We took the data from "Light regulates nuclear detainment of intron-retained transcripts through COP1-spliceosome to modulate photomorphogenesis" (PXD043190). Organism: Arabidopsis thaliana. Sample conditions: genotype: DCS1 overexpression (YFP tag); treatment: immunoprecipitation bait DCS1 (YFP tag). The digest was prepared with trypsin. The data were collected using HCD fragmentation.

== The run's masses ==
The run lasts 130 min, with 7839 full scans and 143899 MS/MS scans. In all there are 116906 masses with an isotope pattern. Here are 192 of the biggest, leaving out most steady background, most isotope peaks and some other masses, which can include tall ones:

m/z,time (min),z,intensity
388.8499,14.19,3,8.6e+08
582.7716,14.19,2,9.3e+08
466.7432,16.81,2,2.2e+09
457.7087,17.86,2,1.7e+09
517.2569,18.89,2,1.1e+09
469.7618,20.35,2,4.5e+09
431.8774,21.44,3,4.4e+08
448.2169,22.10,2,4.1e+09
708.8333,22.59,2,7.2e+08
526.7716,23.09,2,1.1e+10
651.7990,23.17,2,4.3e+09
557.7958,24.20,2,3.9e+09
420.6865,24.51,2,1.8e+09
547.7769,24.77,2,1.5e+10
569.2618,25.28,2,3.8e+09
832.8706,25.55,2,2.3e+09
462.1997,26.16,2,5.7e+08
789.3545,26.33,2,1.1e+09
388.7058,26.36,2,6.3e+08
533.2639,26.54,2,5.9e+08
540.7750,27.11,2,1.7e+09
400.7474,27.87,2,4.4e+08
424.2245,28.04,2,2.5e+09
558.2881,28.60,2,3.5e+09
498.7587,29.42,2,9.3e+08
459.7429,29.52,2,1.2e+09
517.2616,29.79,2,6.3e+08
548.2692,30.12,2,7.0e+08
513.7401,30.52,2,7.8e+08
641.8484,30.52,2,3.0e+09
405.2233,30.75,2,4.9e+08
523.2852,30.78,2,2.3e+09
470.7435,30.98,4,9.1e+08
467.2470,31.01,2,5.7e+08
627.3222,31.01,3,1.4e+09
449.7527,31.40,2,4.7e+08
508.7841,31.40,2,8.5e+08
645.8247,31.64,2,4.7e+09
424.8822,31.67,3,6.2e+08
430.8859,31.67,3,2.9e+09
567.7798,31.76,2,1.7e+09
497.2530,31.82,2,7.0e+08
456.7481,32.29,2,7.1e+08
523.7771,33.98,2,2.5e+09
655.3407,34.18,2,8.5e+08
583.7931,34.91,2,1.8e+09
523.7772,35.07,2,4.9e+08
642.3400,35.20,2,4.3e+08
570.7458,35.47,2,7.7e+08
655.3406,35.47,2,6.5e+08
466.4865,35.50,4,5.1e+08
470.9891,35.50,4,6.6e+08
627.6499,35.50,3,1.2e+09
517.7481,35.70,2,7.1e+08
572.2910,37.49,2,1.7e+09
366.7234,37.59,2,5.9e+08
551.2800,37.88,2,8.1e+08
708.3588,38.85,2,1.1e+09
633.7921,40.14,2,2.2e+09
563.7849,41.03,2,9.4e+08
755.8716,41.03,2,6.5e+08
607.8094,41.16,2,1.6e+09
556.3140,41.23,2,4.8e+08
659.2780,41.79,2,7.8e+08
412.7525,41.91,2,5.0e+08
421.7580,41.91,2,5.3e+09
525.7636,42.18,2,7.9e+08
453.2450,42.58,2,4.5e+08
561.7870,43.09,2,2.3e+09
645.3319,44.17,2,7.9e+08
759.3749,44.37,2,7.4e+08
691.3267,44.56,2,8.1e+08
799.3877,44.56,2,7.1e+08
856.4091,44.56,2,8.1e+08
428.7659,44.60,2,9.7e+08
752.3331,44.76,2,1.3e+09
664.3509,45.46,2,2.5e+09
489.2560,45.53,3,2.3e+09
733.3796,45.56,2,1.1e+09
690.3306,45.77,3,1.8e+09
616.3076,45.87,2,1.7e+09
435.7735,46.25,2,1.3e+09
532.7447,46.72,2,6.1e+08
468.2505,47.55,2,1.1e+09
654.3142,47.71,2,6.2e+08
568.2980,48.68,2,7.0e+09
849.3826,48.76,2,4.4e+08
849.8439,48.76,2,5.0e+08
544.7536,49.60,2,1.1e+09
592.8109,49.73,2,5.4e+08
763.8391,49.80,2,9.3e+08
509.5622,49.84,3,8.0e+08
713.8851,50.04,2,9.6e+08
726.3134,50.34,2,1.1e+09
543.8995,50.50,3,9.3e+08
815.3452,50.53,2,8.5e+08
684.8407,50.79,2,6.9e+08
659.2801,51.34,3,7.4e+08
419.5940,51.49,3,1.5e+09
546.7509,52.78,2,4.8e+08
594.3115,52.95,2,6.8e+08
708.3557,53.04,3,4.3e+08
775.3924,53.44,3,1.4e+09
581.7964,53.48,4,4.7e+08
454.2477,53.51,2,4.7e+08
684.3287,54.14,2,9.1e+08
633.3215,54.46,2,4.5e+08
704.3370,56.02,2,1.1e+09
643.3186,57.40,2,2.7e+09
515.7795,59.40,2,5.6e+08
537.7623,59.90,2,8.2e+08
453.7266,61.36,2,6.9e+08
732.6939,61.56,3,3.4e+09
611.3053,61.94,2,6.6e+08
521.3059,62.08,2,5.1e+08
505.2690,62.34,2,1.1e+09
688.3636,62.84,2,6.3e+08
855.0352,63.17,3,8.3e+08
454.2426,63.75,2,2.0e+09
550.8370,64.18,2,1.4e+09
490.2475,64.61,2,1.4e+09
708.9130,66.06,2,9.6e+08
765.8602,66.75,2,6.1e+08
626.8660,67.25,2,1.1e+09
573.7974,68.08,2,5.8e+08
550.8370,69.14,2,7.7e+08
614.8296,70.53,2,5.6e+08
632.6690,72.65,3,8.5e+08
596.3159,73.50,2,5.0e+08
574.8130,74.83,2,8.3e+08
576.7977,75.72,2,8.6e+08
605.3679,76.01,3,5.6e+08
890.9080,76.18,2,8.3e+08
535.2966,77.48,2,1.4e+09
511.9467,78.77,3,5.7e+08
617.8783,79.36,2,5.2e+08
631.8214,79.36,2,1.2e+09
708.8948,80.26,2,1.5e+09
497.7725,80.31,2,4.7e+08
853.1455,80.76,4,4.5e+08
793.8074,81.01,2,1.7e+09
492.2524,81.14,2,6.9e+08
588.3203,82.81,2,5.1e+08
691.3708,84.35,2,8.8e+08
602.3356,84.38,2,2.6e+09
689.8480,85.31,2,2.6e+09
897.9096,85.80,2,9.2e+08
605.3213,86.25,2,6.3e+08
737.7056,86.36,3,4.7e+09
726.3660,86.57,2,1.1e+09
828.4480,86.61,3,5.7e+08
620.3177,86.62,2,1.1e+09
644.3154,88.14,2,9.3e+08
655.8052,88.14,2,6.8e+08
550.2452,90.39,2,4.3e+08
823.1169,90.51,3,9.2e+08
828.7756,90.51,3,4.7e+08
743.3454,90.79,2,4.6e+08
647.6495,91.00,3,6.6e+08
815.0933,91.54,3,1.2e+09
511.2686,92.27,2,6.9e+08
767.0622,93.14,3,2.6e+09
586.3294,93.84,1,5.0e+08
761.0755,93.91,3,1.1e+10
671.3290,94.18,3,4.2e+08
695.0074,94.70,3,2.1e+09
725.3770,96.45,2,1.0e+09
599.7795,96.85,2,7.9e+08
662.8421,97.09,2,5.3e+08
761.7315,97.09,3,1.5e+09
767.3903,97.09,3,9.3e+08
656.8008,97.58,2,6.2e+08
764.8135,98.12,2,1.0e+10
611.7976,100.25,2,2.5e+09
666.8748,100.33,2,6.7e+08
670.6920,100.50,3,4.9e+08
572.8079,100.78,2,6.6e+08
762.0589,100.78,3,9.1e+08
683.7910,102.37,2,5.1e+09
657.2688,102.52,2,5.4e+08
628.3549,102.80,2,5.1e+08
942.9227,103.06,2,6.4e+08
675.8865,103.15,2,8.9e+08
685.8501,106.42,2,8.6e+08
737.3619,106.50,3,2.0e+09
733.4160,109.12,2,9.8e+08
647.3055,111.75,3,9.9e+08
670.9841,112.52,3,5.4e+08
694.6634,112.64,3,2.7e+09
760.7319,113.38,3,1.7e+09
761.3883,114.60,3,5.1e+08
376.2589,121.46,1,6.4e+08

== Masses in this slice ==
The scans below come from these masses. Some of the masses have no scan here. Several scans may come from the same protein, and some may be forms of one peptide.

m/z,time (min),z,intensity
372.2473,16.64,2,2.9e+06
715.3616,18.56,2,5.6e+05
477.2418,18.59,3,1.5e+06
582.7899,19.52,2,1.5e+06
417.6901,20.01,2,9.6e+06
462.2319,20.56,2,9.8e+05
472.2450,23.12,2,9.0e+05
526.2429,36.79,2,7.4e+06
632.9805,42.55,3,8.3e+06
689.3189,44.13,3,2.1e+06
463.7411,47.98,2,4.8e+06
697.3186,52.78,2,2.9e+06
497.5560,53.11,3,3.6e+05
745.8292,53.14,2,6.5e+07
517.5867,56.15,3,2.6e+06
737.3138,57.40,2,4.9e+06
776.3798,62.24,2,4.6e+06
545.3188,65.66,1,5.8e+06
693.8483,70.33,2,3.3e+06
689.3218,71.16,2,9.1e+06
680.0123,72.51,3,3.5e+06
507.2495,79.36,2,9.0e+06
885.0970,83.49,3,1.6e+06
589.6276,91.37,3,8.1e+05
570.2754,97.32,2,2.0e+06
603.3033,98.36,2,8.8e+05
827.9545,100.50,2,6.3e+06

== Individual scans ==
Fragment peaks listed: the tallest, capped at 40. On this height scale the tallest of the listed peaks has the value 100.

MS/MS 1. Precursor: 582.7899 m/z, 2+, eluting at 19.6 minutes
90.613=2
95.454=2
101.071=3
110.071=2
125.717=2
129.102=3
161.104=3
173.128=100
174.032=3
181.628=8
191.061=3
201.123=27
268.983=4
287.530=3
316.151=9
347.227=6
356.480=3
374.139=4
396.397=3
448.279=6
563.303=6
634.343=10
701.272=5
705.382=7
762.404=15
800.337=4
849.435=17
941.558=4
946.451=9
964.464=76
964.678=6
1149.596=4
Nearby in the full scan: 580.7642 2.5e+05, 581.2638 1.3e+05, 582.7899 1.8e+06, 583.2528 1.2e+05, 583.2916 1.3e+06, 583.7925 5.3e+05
Likeliest peptide: TVDSGAADTTVK
Match confidence: 0.99
Source protein: Histone H1.2 (At2g30620, P26569)
Explained peaks: 173.128 a2+, 964.464 y10+, 201.123 b2+, 849.435 y9+, 762.404 y8+, 634.343 y6+, 316.151 b3+, 946.451 y10-H2O+, 705.382 y7+, 448.279 y4+, 347.227 y3+, 563.303 y5+, 800.337 b9-H2O+, 129.102 y1-H2O+

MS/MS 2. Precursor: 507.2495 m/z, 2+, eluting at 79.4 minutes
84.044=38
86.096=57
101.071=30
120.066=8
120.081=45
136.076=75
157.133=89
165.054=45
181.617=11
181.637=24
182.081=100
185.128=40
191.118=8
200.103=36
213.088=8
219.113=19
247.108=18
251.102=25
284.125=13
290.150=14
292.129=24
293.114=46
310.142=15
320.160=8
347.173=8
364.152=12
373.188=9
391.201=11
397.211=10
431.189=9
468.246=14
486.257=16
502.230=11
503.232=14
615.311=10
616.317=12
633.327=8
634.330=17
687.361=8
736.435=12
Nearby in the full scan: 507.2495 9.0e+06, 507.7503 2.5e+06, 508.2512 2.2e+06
Likeliest peptide: ALETAFAQY
Match confidence: 0.99
Source protein: Glycine-rich RNA-binding protein 7 (RBG7, Q03250)
Explained peaks: 182.081 y1+, 157.133 a2+, 136.076 imm. Y, 86.096 imm. L/I, 293.114 y2-NH3+, 120.081 imm. F, 185.128 b2+, 84.044 imm. E-H2O, 200.103 AQ internal, 101.071 imm. Q, 292.129 y2-H2O+, 219.113 AF internal, 486.257 b5+, 310.142 y2+, 468.246 b5-H2O+, 290.150 AFA internal, 364.152 y3-NH3+, 391.201 TAFA internal, 397.211 b4-H2O+, 615.311 b6-H2O+, 633.327 b6+, 320.160 TAF internal, 191.118 AF-CO internal, 347.173 FAQ internal

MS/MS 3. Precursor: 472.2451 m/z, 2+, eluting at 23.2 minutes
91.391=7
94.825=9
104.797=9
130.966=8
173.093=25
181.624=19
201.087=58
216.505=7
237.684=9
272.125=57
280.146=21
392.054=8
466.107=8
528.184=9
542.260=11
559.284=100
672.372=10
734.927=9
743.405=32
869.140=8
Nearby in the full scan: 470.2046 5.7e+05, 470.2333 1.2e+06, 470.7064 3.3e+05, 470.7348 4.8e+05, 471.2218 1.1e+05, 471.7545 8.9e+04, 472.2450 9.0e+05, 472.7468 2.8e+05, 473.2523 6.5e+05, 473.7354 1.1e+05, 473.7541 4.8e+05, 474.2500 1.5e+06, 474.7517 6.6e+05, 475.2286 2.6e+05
Likeliest peptide: AEALPESAR
Match confidence: 0.75
Source protein: Root phototropism protein 3 (RPT3, Q9FMF5), if the peptide is right
Explained peaks: 559.284 y5+, 201.087 b2+, 272.125 b3+, 743.405 y7+, 173.093 a2+, 280.146 y5++, 542.260 y5-NH3+, 672.372 y6+

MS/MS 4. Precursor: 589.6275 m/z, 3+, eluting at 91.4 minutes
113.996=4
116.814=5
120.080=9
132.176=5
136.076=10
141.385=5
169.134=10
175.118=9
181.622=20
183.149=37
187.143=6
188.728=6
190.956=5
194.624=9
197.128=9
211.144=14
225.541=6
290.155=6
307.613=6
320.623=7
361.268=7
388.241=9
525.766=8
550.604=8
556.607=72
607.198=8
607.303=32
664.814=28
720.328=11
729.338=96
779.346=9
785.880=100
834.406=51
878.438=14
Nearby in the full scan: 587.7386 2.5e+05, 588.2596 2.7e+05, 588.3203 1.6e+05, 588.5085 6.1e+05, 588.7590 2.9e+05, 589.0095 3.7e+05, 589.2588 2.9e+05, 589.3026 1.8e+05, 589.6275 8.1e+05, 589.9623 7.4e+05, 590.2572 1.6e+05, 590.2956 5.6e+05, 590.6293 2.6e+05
Likeliest peptide: VPLEDYLFEASDGRR
Match confidence: 0.99
Source protein: Dolichyl-diphosphooligosaccharide--protein glycosyltransferase subunit 1B (OST1B, Q9ZUA0)
Explained peaks: 785.880 y13++, 729.338 y12++, 556.607 y14+++, 834.406 y14++, 183.149 PL-CO internal, 607.303 y10++, 664.814 y11++, 211.144 PL internal, 720.328 y12-H2O++, 136.076 imm. Y, 169.134 a2+, 197.128 b2+, 388.241 y3+, 194.624 y3++, 120.080 imm. F, 175.118 y1+, 525.766 y9++

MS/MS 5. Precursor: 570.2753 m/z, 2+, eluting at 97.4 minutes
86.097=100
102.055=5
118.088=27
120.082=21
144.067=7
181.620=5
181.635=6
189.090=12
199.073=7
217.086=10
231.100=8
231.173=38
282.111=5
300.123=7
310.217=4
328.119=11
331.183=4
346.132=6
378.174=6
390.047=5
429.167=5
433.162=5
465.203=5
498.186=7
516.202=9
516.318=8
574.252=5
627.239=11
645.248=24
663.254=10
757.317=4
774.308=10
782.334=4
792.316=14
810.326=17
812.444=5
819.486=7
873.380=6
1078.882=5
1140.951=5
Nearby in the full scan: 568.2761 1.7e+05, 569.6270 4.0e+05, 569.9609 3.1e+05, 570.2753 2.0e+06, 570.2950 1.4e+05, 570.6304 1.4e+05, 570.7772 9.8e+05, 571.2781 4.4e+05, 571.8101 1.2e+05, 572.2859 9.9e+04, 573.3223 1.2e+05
Likeliest peptide: DTESTEFVIV
Match confidence: 0.99
Source protein: ATPase GET3B (GET3B, A1L4Y1)
Explained peaks: 86.097 imm. L/I, 231.173 y2+, 118.088 y1+, 645.248 b6-H2O+, 120.082 imm. F, 810.326 b7+, 792.316 b7-H2O+, 189.090 a2+, 328.119 b3-H2O+, 663.254 b6+, 217.086 b2+, 516.202 b5-H2O+, 231.100 TE internal, 199.073 b2-H2O+, 346.132 b3+, 378.174 TEF internal, 433.162 b4+, 465.203 STEF internal, 102.055 imm. E, 782.334 a7+

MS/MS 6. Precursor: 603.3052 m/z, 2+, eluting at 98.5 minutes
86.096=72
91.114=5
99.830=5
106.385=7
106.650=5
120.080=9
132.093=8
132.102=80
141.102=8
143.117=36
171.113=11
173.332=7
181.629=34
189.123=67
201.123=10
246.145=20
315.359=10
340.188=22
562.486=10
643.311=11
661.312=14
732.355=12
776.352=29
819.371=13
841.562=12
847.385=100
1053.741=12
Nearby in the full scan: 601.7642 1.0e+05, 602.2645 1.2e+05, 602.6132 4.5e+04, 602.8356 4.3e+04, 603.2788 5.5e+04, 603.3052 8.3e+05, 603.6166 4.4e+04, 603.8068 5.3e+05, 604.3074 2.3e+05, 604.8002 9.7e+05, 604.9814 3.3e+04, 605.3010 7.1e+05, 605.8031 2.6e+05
Likeliest peptide: APLESYADIGGL
Match confidence: 0.99
Source protein: 26S proteasome regulatory subunit 4 homolog A (RPT2A, Q9SZD4) (or a close relative)
Explained peaks: 847.385 b8+, 132.102 y1+, 86.096 imm. L/I, 189.123 y2+, 340.188 PLE internal, 246.145 y3+, 661.312 b6+, 732.355 b7+, 171.113 y2-H2O+, 643.311 b6-H2O+, 141.102 a2+

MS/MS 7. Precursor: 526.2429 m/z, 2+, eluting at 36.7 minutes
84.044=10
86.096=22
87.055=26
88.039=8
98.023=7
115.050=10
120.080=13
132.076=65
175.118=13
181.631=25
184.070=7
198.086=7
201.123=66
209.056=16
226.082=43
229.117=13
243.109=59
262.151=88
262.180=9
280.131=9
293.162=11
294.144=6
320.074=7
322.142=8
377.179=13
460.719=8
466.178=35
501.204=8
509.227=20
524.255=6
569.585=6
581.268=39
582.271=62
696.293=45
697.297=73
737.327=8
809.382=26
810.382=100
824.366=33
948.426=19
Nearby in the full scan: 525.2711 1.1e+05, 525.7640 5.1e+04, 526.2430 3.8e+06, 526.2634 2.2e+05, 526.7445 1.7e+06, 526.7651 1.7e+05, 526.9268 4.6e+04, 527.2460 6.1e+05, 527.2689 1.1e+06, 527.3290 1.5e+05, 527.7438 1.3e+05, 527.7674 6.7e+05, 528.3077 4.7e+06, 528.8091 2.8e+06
Likeliest peptide: NQLDGFDSR
Match confidence: 0.99
Source protein: 26S proteasome regulatory subunit 4 homolog A (RPT2A, Q9SZD4) (or a close relative)
Explained peaks: 262.151 y2+, 243.109 b2+, 696.293 y6+, 226.082 b2-NH3+, 581.268 y5+, 809.382 y7+, 87.055 a1+, 86.096 imm. L/I, 175.118 y1+, 120.080 imm. F, 377.179 y3+, 84.044 imm. Q-NH3, 88.039 imm. D, 524.255 y4+

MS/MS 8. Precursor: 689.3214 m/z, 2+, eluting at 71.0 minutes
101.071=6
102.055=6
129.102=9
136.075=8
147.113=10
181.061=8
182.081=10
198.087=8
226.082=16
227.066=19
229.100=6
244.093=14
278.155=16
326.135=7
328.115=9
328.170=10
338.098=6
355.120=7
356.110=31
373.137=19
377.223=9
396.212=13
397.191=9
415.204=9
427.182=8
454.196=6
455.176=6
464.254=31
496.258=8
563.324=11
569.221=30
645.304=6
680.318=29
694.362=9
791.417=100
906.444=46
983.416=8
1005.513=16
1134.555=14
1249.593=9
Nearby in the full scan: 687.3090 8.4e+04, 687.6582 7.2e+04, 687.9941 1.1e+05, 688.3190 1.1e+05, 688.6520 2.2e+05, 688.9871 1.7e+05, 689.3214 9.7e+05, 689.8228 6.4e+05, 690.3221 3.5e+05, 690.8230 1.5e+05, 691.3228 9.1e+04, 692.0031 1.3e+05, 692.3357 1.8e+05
Likeliest peptide: QDEVDPMVSVMK
Match confidence: 0.99
Source protein: 26S proteasome regulatory subunit 4 homolog A (RPT2A, Q9SZD4) (or a close relative)
Explained peaks: 791.417 y7+, 906.444 y8+, 356.110 b3-NH3+, 464.254 y4+, 569.221 b5-H2O+, 680.318 parent-H2O++, 373.137 b3+, 227.066 b2-NH3+, 1005.513 y9+, 278.155 y2+, 226.082 b2-H2O+, 1134.555 y10+, 244.093 b2+, 396.212 y7++, 563.324 y5+, 147.113 y1+, 328.170 PMV internal, 694.362 y6+, 1249.593 y11+, 415.204 PMVS internal, 377.223 y3+, 129.102 y1-H2O+, 983.416 b9-H2O+, 229.100 PM internal, 455.176 b4-NH3+, 101.071 a1+, 102.055 imm. E, 454.196 b4-H2O+

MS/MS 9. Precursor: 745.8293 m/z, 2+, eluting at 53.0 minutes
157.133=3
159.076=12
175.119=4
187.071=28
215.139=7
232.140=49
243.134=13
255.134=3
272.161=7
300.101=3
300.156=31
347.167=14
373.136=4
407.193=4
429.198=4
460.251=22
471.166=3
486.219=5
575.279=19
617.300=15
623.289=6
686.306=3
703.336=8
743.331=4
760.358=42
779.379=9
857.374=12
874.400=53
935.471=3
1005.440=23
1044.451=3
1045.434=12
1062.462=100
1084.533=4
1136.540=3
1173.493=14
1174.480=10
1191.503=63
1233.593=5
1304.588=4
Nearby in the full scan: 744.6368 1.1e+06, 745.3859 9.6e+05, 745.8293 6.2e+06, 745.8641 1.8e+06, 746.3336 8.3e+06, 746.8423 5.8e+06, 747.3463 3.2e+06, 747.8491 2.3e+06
Likeliest peptide: DAIEGMNGQDLDGR
Match confidence: 0.99
Source protein: Glycine-rich RNA-binding protein 7 (RBG7, Q03250)
Explained peaks: 1062.462 y10+, 1191.503 y11+, 874.400 y8+, 232.140 y2+, 760.358 y7+, 300.156 b3+, 187.071 b2+, 1005.440 y9+, 460.251 y4+, 575.279 y5+, 347.167 y3+, 1173.493 y11-H2O+, 243.134 IE internal, 159.076 a2+, 1045.434 y10-NH3+, 857.374 y8-NH3+, 1174.480 y11-NH3+, 703.336 y6+, 272.161 a3+, 215.139 IE-CO internal, 486.219 b5+, 175.119 y1+, 429.198 b4+, 1304.588 y12+, 743.331 y7-NH3+, 686.306 y6-NH3+, 1044.451 y10-H2O+

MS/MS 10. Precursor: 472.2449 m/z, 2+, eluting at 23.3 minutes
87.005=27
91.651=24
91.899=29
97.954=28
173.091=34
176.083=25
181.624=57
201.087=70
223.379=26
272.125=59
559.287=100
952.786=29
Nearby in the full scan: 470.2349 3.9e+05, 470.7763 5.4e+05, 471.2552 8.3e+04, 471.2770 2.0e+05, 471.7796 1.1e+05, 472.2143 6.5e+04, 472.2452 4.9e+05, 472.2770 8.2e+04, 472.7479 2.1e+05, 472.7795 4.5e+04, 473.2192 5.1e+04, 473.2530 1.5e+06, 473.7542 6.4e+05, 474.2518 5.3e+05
Likeliest peptide: AEALPESAR
Match confidence: 0.75
Source protein: Root phototropism protein 3 (RPT3, Q9FMF5), if the peptide is right
Explained peaks: 559.287 y5+, 201.087 b2+, 272.125 b3+, 173.091 a2+

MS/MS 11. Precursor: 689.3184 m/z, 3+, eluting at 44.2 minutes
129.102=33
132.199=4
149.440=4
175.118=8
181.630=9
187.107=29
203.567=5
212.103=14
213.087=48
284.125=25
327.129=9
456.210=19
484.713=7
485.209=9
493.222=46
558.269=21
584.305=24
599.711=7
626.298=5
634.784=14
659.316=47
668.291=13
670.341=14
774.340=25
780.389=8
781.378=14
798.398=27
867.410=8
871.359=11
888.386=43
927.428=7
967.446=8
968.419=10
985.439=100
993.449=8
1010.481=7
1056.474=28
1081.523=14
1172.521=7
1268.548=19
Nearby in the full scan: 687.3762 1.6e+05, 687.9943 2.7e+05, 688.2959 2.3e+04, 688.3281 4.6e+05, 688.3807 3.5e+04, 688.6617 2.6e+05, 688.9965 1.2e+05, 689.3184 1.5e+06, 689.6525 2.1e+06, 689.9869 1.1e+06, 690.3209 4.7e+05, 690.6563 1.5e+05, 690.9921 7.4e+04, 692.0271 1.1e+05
Likeliest peptide: DVKPTEQPDAPNDTGYYR
Match confidence: 0.99
Source protein: Dolichyl-diphosphooligosaccharide--protein glycosyltransferase subunit 1B (OST1B, Q9ZUA0)
Explained peaks: 985.439 y8+, 213.087 PD internal, 659.316 y5+, 493.222 y8++, 888.386 y7+, 187.107 a2+, 1056.474 y9+, 798.398 b7+, 284.125 PDA internal, 774.340 y6+, 558.269 y4+, 456.210 PTEQ internal, 1268.548 y11+, 670.341 b6+, 781.378 b7-NH3+, 1081.523 b10+, 212.103 PN internal, 634.784 y11++, 668.291 PTEQPD internal, 871.359 y7-NH3+, 968.419 y8-NH3+, 327.129 PND internal, 993.449 b9-NH3+, 175.118 y1+, 780.389 b7-H2O+, 484.713 y8-NH3++, 1010.481 b9+

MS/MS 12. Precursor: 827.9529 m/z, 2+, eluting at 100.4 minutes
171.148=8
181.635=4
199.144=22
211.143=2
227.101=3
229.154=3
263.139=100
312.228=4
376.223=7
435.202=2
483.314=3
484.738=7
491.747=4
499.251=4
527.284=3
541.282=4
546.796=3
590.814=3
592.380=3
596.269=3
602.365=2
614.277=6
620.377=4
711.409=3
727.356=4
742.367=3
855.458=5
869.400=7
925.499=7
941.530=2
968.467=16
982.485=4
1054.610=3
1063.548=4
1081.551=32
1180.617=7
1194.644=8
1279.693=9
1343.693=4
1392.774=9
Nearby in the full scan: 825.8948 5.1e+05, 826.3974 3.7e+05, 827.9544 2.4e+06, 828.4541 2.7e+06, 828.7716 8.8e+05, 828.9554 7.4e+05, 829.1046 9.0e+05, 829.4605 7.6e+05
Likeliest peptide: VVLPEGSKDPSAVLPF
Match confidence: 0.80
Source protein: Dolichyl-diphosphooligosaccharide--protein glycosyltransferase subunit 1B (OST1B, Q9ZUA0), if the peptide is right
Explained peaks: 263.139 y2+, 199.144 b2+, 1279.693 b13+, 1392.774 b14+, 171.148 a2+, 925.499 b9+, 376.223 y3+, 1180.617 b12+, 614.277 PEGSKD internal, 499.251 PEGSK internal, 1343.693 y13+, 312.228 b3+, 227.101 PE internal, 590.814 b12++, 211.143 LP internal

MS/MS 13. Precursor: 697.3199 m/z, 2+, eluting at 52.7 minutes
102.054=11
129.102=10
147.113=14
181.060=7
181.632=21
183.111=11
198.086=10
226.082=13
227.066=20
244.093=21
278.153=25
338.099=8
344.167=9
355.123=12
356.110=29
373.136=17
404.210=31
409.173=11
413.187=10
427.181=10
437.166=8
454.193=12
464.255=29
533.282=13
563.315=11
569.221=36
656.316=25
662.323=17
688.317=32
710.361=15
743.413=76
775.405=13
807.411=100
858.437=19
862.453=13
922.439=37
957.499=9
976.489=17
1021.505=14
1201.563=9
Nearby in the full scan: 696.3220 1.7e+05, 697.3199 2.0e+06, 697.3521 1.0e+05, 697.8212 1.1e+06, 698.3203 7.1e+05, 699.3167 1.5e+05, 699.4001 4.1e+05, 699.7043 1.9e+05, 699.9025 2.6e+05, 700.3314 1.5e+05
Compared with scan 8, this peptide measures about 16.00 Da heavier. Shared peaks include that scan's b2+, b3+, y1+, y2+ and y4+. Moved by the same mass, divided by the ion's charge: scan 8's y6+ to 710.361, y7+ to 807.411, y7++ to 404.210, y8+ to 922.439, y9+ to 1021.505.
Likeliest peptide: QDEVDPM(+15.99)VSVMK
Match confidence: 0.99
Source protein: 26S proteasome regulatory subunit 4 homolog A (RPT2A, Q9SZD4) (or a close relative)
Explained peaks: 807.411 y7+, 743.413 y7-CH4SO+, 922.439 y8+, 569.221 b5-H2O+, 688.317 parent-H2O++, 404.210 y7++, 356.110 b3-NH3+, 464.255 y4+, 278.153 y2+, 244.093 b2+, 227.066 b2-NH3+, 858.437 y8-CH4SO+, 373.136 b3+, 710.361 y6+, 1021.505 y9+, 147.113 y1+, 226.082 b2-H2O+, 454.193 b4-H2O+, 355.123 b3-H2O+, 102.054 imm. E, 129.102 y1-H2O+, 344.167 PM(+15.99)V internal

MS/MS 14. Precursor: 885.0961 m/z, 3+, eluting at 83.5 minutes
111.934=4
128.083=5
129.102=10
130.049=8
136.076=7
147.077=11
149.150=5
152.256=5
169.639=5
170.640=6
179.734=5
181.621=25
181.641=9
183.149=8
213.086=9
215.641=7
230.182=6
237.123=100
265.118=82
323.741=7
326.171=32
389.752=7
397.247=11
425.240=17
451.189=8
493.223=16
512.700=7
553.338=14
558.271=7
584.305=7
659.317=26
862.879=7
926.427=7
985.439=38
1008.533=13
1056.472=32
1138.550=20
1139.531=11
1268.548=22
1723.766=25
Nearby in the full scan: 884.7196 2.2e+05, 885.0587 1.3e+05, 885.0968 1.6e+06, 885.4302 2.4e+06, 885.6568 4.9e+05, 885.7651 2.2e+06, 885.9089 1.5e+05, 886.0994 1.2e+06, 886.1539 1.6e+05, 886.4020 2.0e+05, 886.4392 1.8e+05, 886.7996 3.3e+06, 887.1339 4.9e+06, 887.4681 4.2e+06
Relative to scan 11, this peptide measures about 587.33 Da heavier. Shared peaks include scan 11's y4+, y5+, y8+, y8++, y9+ and y11+.
Likeliest peptide: TYLPLDVKPTEQPDAPNDTGYYR
Match confidence: 0.90
Source protein: Dolichyl-diphosphooligosaccharide--protein glycosyltransferase subunit 1B (OST1B, Q9ZUA0)
Explained peaks: 237.123 a2+, 265.118 b2+, 985.439 y8+, 326.171 PLD internal, 1056.472 y9+, 659.317 y5+, 1723.766 y15+, 1268.548 y11+, 1138.550 y20++, 425.240 PLDV internal, 493.223 y8++, 553.338 PLDVK internal, 213.086 PD internal, 926.427 y16++, 558.271 y4+, 136.076 imm. Y

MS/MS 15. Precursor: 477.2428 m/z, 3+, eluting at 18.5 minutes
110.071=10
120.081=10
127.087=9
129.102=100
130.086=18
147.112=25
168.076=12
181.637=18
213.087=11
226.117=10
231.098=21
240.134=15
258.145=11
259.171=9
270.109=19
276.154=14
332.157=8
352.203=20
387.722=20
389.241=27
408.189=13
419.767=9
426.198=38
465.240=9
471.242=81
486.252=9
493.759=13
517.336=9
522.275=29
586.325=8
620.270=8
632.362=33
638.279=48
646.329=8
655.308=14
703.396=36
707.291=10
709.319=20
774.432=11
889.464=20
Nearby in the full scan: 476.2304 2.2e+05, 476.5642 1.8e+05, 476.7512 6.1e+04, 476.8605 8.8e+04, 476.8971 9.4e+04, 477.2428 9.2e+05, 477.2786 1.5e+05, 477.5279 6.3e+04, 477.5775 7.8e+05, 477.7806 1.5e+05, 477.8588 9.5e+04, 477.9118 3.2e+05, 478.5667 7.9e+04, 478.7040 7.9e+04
Likeliest peptide: EEKGPDAADKLEK
Match confidence: 0.99
Source protein: ATPase GET3B (GET3B, A1L4Y1)
Explained peaks: 129.102 y1-H2O+, 471.242 parent-H2O+++, 638.279 b6-H2O+, 426.198 b4-H2O+, 703.396 y6+, 632.362 y5+, 522.275 y10++, 389.241 y3+, 147.112 y1+, 231.098 a2+, 889.464 y8+, 709.319 b7-H2O+, 387.722 y7++, 352.203 y6++, 270.109 GPD internal, 130.086 y1-NH3+, 276.154 y2+, 493.759 y9++, 774.432 y7+, 213.087 PD internal, 258.145 y2-H2O+, 259.171 y4++, 517.336 y4+, 486.252 DKLE internal, 586.325 y11++

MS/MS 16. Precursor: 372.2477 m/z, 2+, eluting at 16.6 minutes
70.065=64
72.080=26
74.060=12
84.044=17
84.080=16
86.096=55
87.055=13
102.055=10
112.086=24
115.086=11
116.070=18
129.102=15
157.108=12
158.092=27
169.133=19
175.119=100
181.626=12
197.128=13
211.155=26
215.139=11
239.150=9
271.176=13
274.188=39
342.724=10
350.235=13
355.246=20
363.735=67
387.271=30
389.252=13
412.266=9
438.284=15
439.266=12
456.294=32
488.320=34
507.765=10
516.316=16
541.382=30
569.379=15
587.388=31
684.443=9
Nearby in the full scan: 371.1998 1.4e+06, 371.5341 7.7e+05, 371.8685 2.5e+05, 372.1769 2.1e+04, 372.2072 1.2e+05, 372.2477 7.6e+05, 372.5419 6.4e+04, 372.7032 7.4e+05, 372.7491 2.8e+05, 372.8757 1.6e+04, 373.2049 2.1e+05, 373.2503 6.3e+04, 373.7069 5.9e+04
Likeliest peptide: RVVGKGK
Match confidence: 0.95
Source protein: Aldose 1-epimerase (T23J7.130, Q9STT3)
Explained peaks: 363.735 parent-NH3++, 488.320 y5+, 587.388 y6+, 72.080 imm. V, 112.086 imm. R-NH3, 355.246 b3+, 84.080 imm. K-NH3, 129.102 y1-H2O+, 389.252 y4+, 239.150 b2-NH3+, 412.266 b4+

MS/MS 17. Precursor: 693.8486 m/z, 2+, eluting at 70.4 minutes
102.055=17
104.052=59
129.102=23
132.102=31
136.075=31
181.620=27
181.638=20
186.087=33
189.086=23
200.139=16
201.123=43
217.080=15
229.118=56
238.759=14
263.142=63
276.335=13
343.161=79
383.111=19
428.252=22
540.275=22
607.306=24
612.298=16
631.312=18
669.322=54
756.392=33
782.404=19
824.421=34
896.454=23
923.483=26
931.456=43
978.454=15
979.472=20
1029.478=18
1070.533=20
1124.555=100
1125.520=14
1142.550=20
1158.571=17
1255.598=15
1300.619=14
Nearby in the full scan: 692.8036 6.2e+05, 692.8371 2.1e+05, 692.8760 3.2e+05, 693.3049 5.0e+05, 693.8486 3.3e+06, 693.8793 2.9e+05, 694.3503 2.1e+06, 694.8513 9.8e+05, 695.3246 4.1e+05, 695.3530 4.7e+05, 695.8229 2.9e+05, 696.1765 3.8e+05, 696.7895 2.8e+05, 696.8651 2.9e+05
Likeliest peptide: VENIGKDPAAEML
Match confidence: 0.99
Source protein: Dolichyl-diphosphooligosaccharide--protein glycosyltransferase subunit 1B (OST1B, Q9ZUA0)
Explained peaks: 1124.555 b11+, 343.161 b3+, 263.142 y2+, 104.052 imm. M, 229.118 b2+, 201.123 a2+, 931.456 y9+, 756.392 b7+, 132.102 y1+, 631.312 y6+, 102.055 imm. E, 1255.598 b12+

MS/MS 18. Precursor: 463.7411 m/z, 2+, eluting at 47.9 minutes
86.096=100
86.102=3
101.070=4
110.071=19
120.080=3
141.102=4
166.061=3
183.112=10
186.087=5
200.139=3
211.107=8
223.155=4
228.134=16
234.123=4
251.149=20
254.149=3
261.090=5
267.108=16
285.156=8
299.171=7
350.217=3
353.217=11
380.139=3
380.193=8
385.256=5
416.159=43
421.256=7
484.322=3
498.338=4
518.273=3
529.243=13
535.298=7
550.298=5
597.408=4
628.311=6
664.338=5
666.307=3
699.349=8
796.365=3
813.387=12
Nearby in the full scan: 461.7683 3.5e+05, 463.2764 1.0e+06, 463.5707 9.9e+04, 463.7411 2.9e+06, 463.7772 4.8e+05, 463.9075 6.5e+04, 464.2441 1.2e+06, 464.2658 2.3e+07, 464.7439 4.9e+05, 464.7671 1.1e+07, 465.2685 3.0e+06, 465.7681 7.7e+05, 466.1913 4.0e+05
Likeliest peptide: INAVIHEM
Match confidence: 0.99
Source protein: Large ribosomal subunit protein bL20c (rpl20, P56794)
Explained peaks: 86.096 imm. L/I, 416.159 y3+, 251.149 IH internal, 110.071 imm. H, 228.134 b2+, 267.108 HE internal, 529.243 y4+, 813.387 y7+, 699.349 y6+, 285.156 NAV internal, 211.107 b2-NH3+, 380.193 IHE internal, 299.171 b3+, 421.256 AVIH internal, 628.311 y5+, 261.090 y2-H2O+, 186.087 NA internal, 223.155 IH-CO internal, 350.217 VIH internal, 200.139 a2+, 796.365 y7-NH3+

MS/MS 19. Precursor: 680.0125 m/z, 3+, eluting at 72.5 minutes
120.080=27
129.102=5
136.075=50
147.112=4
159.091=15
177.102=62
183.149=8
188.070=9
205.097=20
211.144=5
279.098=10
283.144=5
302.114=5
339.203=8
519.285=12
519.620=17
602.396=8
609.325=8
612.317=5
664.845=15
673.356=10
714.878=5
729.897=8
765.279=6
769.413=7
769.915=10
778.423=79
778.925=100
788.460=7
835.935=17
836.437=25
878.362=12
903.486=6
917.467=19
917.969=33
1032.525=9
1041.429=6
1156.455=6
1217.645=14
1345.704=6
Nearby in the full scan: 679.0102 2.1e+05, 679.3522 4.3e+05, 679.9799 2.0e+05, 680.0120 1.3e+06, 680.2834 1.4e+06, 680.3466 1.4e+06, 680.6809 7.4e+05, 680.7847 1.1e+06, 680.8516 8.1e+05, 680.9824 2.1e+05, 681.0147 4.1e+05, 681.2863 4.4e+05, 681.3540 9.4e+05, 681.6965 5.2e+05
Likeliest peptide: none found

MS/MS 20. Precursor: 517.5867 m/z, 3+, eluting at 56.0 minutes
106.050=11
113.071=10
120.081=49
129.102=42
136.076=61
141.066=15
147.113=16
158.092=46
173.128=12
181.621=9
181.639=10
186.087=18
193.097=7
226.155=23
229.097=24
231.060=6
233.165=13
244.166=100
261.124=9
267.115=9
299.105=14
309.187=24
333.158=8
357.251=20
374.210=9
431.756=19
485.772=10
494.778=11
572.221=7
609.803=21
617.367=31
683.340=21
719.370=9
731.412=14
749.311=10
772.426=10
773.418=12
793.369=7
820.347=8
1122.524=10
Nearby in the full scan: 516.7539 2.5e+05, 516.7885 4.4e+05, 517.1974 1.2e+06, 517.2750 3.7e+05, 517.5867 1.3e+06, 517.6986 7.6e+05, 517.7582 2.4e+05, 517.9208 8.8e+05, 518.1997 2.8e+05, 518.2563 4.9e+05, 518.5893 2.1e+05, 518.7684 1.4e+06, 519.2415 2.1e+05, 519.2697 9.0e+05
Likeliest peptide: NAFDDEKNPYLPK
Match confidence: 0.99
Source protein: Asparagine synthetase [glutamine-hydrolyzing] 3 (ASN3, Q9LFU1)
Explained peaks: 244.166 y2+, 136.076 imm. Y, 120.081 imm. F, 158.092 a2+, 129.102 y1-H2O+, 617.367 y5+, 309.187 y5++, 226.155 y2-H2O+, 683.340 y11++, 609.803 y10++, 357.251 y3+, 186.087 b2+, 147.113 y1+, 731.412 y6+, 494.778 y8++, 485.772 y8-H2O++, 261.124 PY internal, 374.210 PYL internal, 820.347 b7+, 333.158 b3+, 231.060 DD internal

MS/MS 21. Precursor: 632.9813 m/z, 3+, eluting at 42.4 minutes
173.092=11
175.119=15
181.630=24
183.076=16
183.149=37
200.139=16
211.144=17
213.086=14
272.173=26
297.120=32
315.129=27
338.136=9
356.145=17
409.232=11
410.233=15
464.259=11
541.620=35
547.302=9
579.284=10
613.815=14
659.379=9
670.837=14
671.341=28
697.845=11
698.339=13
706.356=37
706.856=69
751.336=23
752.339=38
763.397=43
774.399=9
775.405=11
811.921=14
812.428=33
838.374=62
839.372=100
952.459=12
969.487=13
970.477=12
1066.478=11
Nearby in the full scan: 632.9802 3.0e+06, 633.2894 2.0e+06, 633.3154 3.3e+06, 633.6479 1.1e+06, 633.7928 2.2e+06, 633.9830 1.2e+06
Likeliest peptide: no peptide assigned

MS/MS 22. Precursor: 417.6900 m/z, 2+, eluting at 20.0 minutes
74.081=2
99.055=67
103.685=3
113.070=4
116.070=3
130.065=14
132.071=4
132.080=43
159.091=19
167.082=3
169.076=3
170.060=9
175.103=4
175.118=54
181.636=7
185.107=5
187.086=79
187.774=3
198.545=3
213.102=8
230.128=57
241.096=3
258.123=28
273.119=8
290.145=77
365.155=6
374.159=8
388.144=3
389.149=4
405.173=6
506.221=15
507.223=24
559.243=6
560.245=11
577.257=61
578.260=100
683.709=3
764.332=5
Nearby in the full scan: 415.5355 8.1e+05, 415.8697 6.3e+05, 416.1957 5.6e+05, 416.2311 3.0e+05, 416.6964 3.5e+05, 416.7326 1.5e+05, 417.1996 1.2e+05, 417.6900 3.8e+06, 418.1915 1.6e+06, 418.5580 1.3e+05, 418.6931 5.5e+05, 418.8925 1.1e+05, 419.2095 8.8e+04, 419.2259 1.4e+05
Likeliest peptide: AWATDDR
Match confidence: 0.99
Source protein: Glycine-rich RNA-binding protein 7 (RBG7, Q03250)
Explained peaks: 290.145 y2+, 577.257 y5+, 230.128 a2+, 175.118 y1+, 258.123 b2+, 159.091 imm. W, 506.221 y4+, 273.119 y2-NH3+, 405.173 y3+, 559.243 y5-H2O+, 388.144 y3-NH3+

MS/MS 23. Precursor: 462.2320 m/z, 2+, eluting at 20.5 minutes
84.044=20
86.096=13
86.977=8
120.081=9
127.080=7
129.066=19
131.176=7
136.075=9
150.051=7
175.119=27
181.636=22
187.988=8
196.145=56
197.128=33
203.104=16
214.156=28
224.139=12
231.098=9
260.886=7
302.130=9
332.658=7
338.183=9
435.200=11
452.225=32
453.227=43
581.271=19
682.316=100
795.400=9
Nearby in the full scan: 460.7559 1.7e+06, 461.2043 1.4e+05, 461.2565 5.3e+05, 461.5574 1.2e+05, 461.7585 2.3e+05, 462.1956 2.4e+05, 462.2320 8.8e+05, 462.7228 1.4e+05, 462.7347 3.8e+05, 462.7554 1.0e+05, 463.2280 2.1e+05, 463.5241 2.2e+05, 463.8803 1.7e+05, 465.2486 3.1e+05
Likeliest peptide: QITENYR
Match confidence: 0.99
Source protein: Dolichyl-diphosphooligosaccharide--protein glycosyltransferase subunit 1B (OST1B, Q9ZUA0)
Explained peaks: 682.316 y5+, 453.227 parent-H2O++, 452.225 y3+, 214.156 a2+, 175.119 y1+, 84.044 imm. E-H2O, 581.271 y4+, 203.104 TE-CO internal, 86.096 imm. L/I, 224.139 b2-H2O+, 435.200 y3-NH3+, 795.400 y6+, 231.098 TE internal, 136.075 imm. Y, 338.183 y2+, 332.658 y5-H2O++

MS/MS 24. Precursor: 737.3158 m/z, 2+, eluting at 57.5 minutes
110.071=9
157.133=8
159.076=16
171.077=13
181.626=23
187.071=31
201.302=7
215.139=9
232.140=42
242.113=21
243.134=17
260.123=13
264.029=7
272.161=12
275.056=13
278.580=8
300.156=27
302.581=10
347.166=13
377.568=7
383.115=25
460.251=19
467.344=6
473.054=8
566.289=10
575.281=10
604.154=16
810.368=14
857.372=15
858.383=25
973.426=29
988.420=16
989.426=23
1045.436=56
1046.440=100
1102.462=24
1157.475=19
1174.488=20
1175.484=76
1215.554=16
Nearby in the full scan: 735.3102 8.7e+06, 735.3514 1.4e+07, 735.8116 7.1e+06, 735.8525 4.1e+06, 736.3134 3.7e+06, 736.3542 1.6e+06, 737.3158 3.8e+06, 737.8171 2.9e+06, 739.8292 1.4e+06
Compared with scan 9, the neutral mass is about 17.03 Da lighter. Recurring here: scan 9's b2+, b3+, y2+, y3+, y4+ and y5+. Shifted by that mass: that scan's y8+ to 857.372, y9+ to 988.420, y10+ to 1045.436, y11+ to 1174.488.
Likeliest peptide: DAIEGMN(-17.03)GQDLDGR
Match confidence: 0.60
Other possibilities: DAIEGMNGQ(-17.03)DLDGR - 0.15
The site of the modification is ambiguous.
Source protein: Glycine-rich RNA-binding protein 7 (RBG7, Q03250), if the peptide is right
Explained peaks (top candidate): 1045.436 y10+, 232.140 y2+, 187.071 b2+, 300.156 b3+, 1174.488 y11+, 460.251 y4+, 159.076 a2+, 988.420 y9+, 857.372 y8+, 347.166 y3+, 272.161 a3+, 575.281 y5+

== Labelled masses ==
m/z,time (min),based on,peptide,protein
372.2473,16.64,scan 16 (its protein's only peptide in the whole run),RVVGKGK,T23J7.130 (rests on one peptide)
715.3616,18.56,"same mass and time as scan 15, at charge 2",EEKGPDAADKLEK,GET3B
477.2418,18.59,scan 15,EEKGPDAADKLEK,GET3B
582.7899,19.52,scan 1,TVDSGAADTTVK,At2g30620
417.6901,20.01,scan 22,AWATDDR,RBG7
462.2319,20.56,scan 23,QITENYR,OST1B
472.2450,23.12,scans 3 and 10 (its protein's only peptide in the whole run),AEALPESAR (uncertain),"RPT3, if the peptide is right (rests on one peptide)"
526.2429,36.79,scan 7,NQLDGFDSR,RPT2A (or a close relative)
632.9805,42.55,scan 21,no label,-
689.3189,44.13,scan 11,DVKPTEQPDAPNDTGYYR,OST1B
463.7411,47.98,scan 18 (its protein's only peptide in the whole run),INAVIHEM,rpl20 (rests on one peptide)
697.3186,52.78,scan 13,QDEVDPM(+15.99)VSVMK,RPT2A (or a close relative)
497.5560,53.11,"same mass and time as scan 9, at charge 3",DAIEGMNGQDLDGR,RBG7
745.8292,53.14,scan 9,DAIEGMNGQDLDGR,RBG7
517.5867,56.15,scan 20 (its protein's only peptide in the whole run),NAFDDEKNPYLPK,ASN3 (rests on one peptide)
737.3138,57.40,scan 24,DAIEGMN(-17.03)GQDLDGR (uncertain),"RBG7, if the peptide is right"
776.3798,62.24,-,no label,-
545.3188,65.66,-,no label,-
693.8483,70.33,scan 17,VENIGKDPAAEML,OST1B
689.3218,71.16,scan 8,QDEVDPMVSVMK,RPT2A (or a close relative)
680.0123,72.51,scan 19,no label,-
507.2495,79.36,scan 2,ALETAFAQY,RBG7
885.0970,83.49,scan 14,TYLPLDVKPTEQPDAPNDTGYYR,OST1B
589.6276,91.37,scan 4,VPLEDYLFEASDGRR,OST1B
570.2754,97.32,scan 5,DTESTEFVIV,GET3B
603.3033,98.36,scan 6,APLESYADIGGL,RPT2A (or a close relative)
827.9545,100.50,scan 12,VVLPEGSKDPSAVLPF (uncertain),"OST1B, if the peptide is right"

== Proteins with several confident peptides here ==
- Scans 2, 9 and 22: 3 peptides of Glycine-rich RNA-binding protein 7 (RBG7, Q03250). These scans cover residues 16-31 and 64-77 of its 176 residues. Scan 24 may belong here too.
- Scans 4, 11, 14, 17 and 23: 5 peptides of Dolichyl-diphosphooligosaccharide--protein glycosyltransferase subunit 1B (OST1B, Q9ZUA0). These scans cover residues 51-63, 90-112, 241-247 and 335-349 of its 464 residues. Scan 12 may belong here too.
- Scans 5 and 15: 2 peptides of ATPase GET3B (GET3B, A1L4Y1). These scans cover residues 282-294 and 308-317 of its 411 residues.
- Scans 6, 7, 8 and 13: 3 peptides of 26S proteasome regulatory subunit 4 homolog A (RPT2A, Q9SZD4). These scans cover residues 167-178, 182-193 and 317-325 of its 443 residues. Each could also come from a close relative.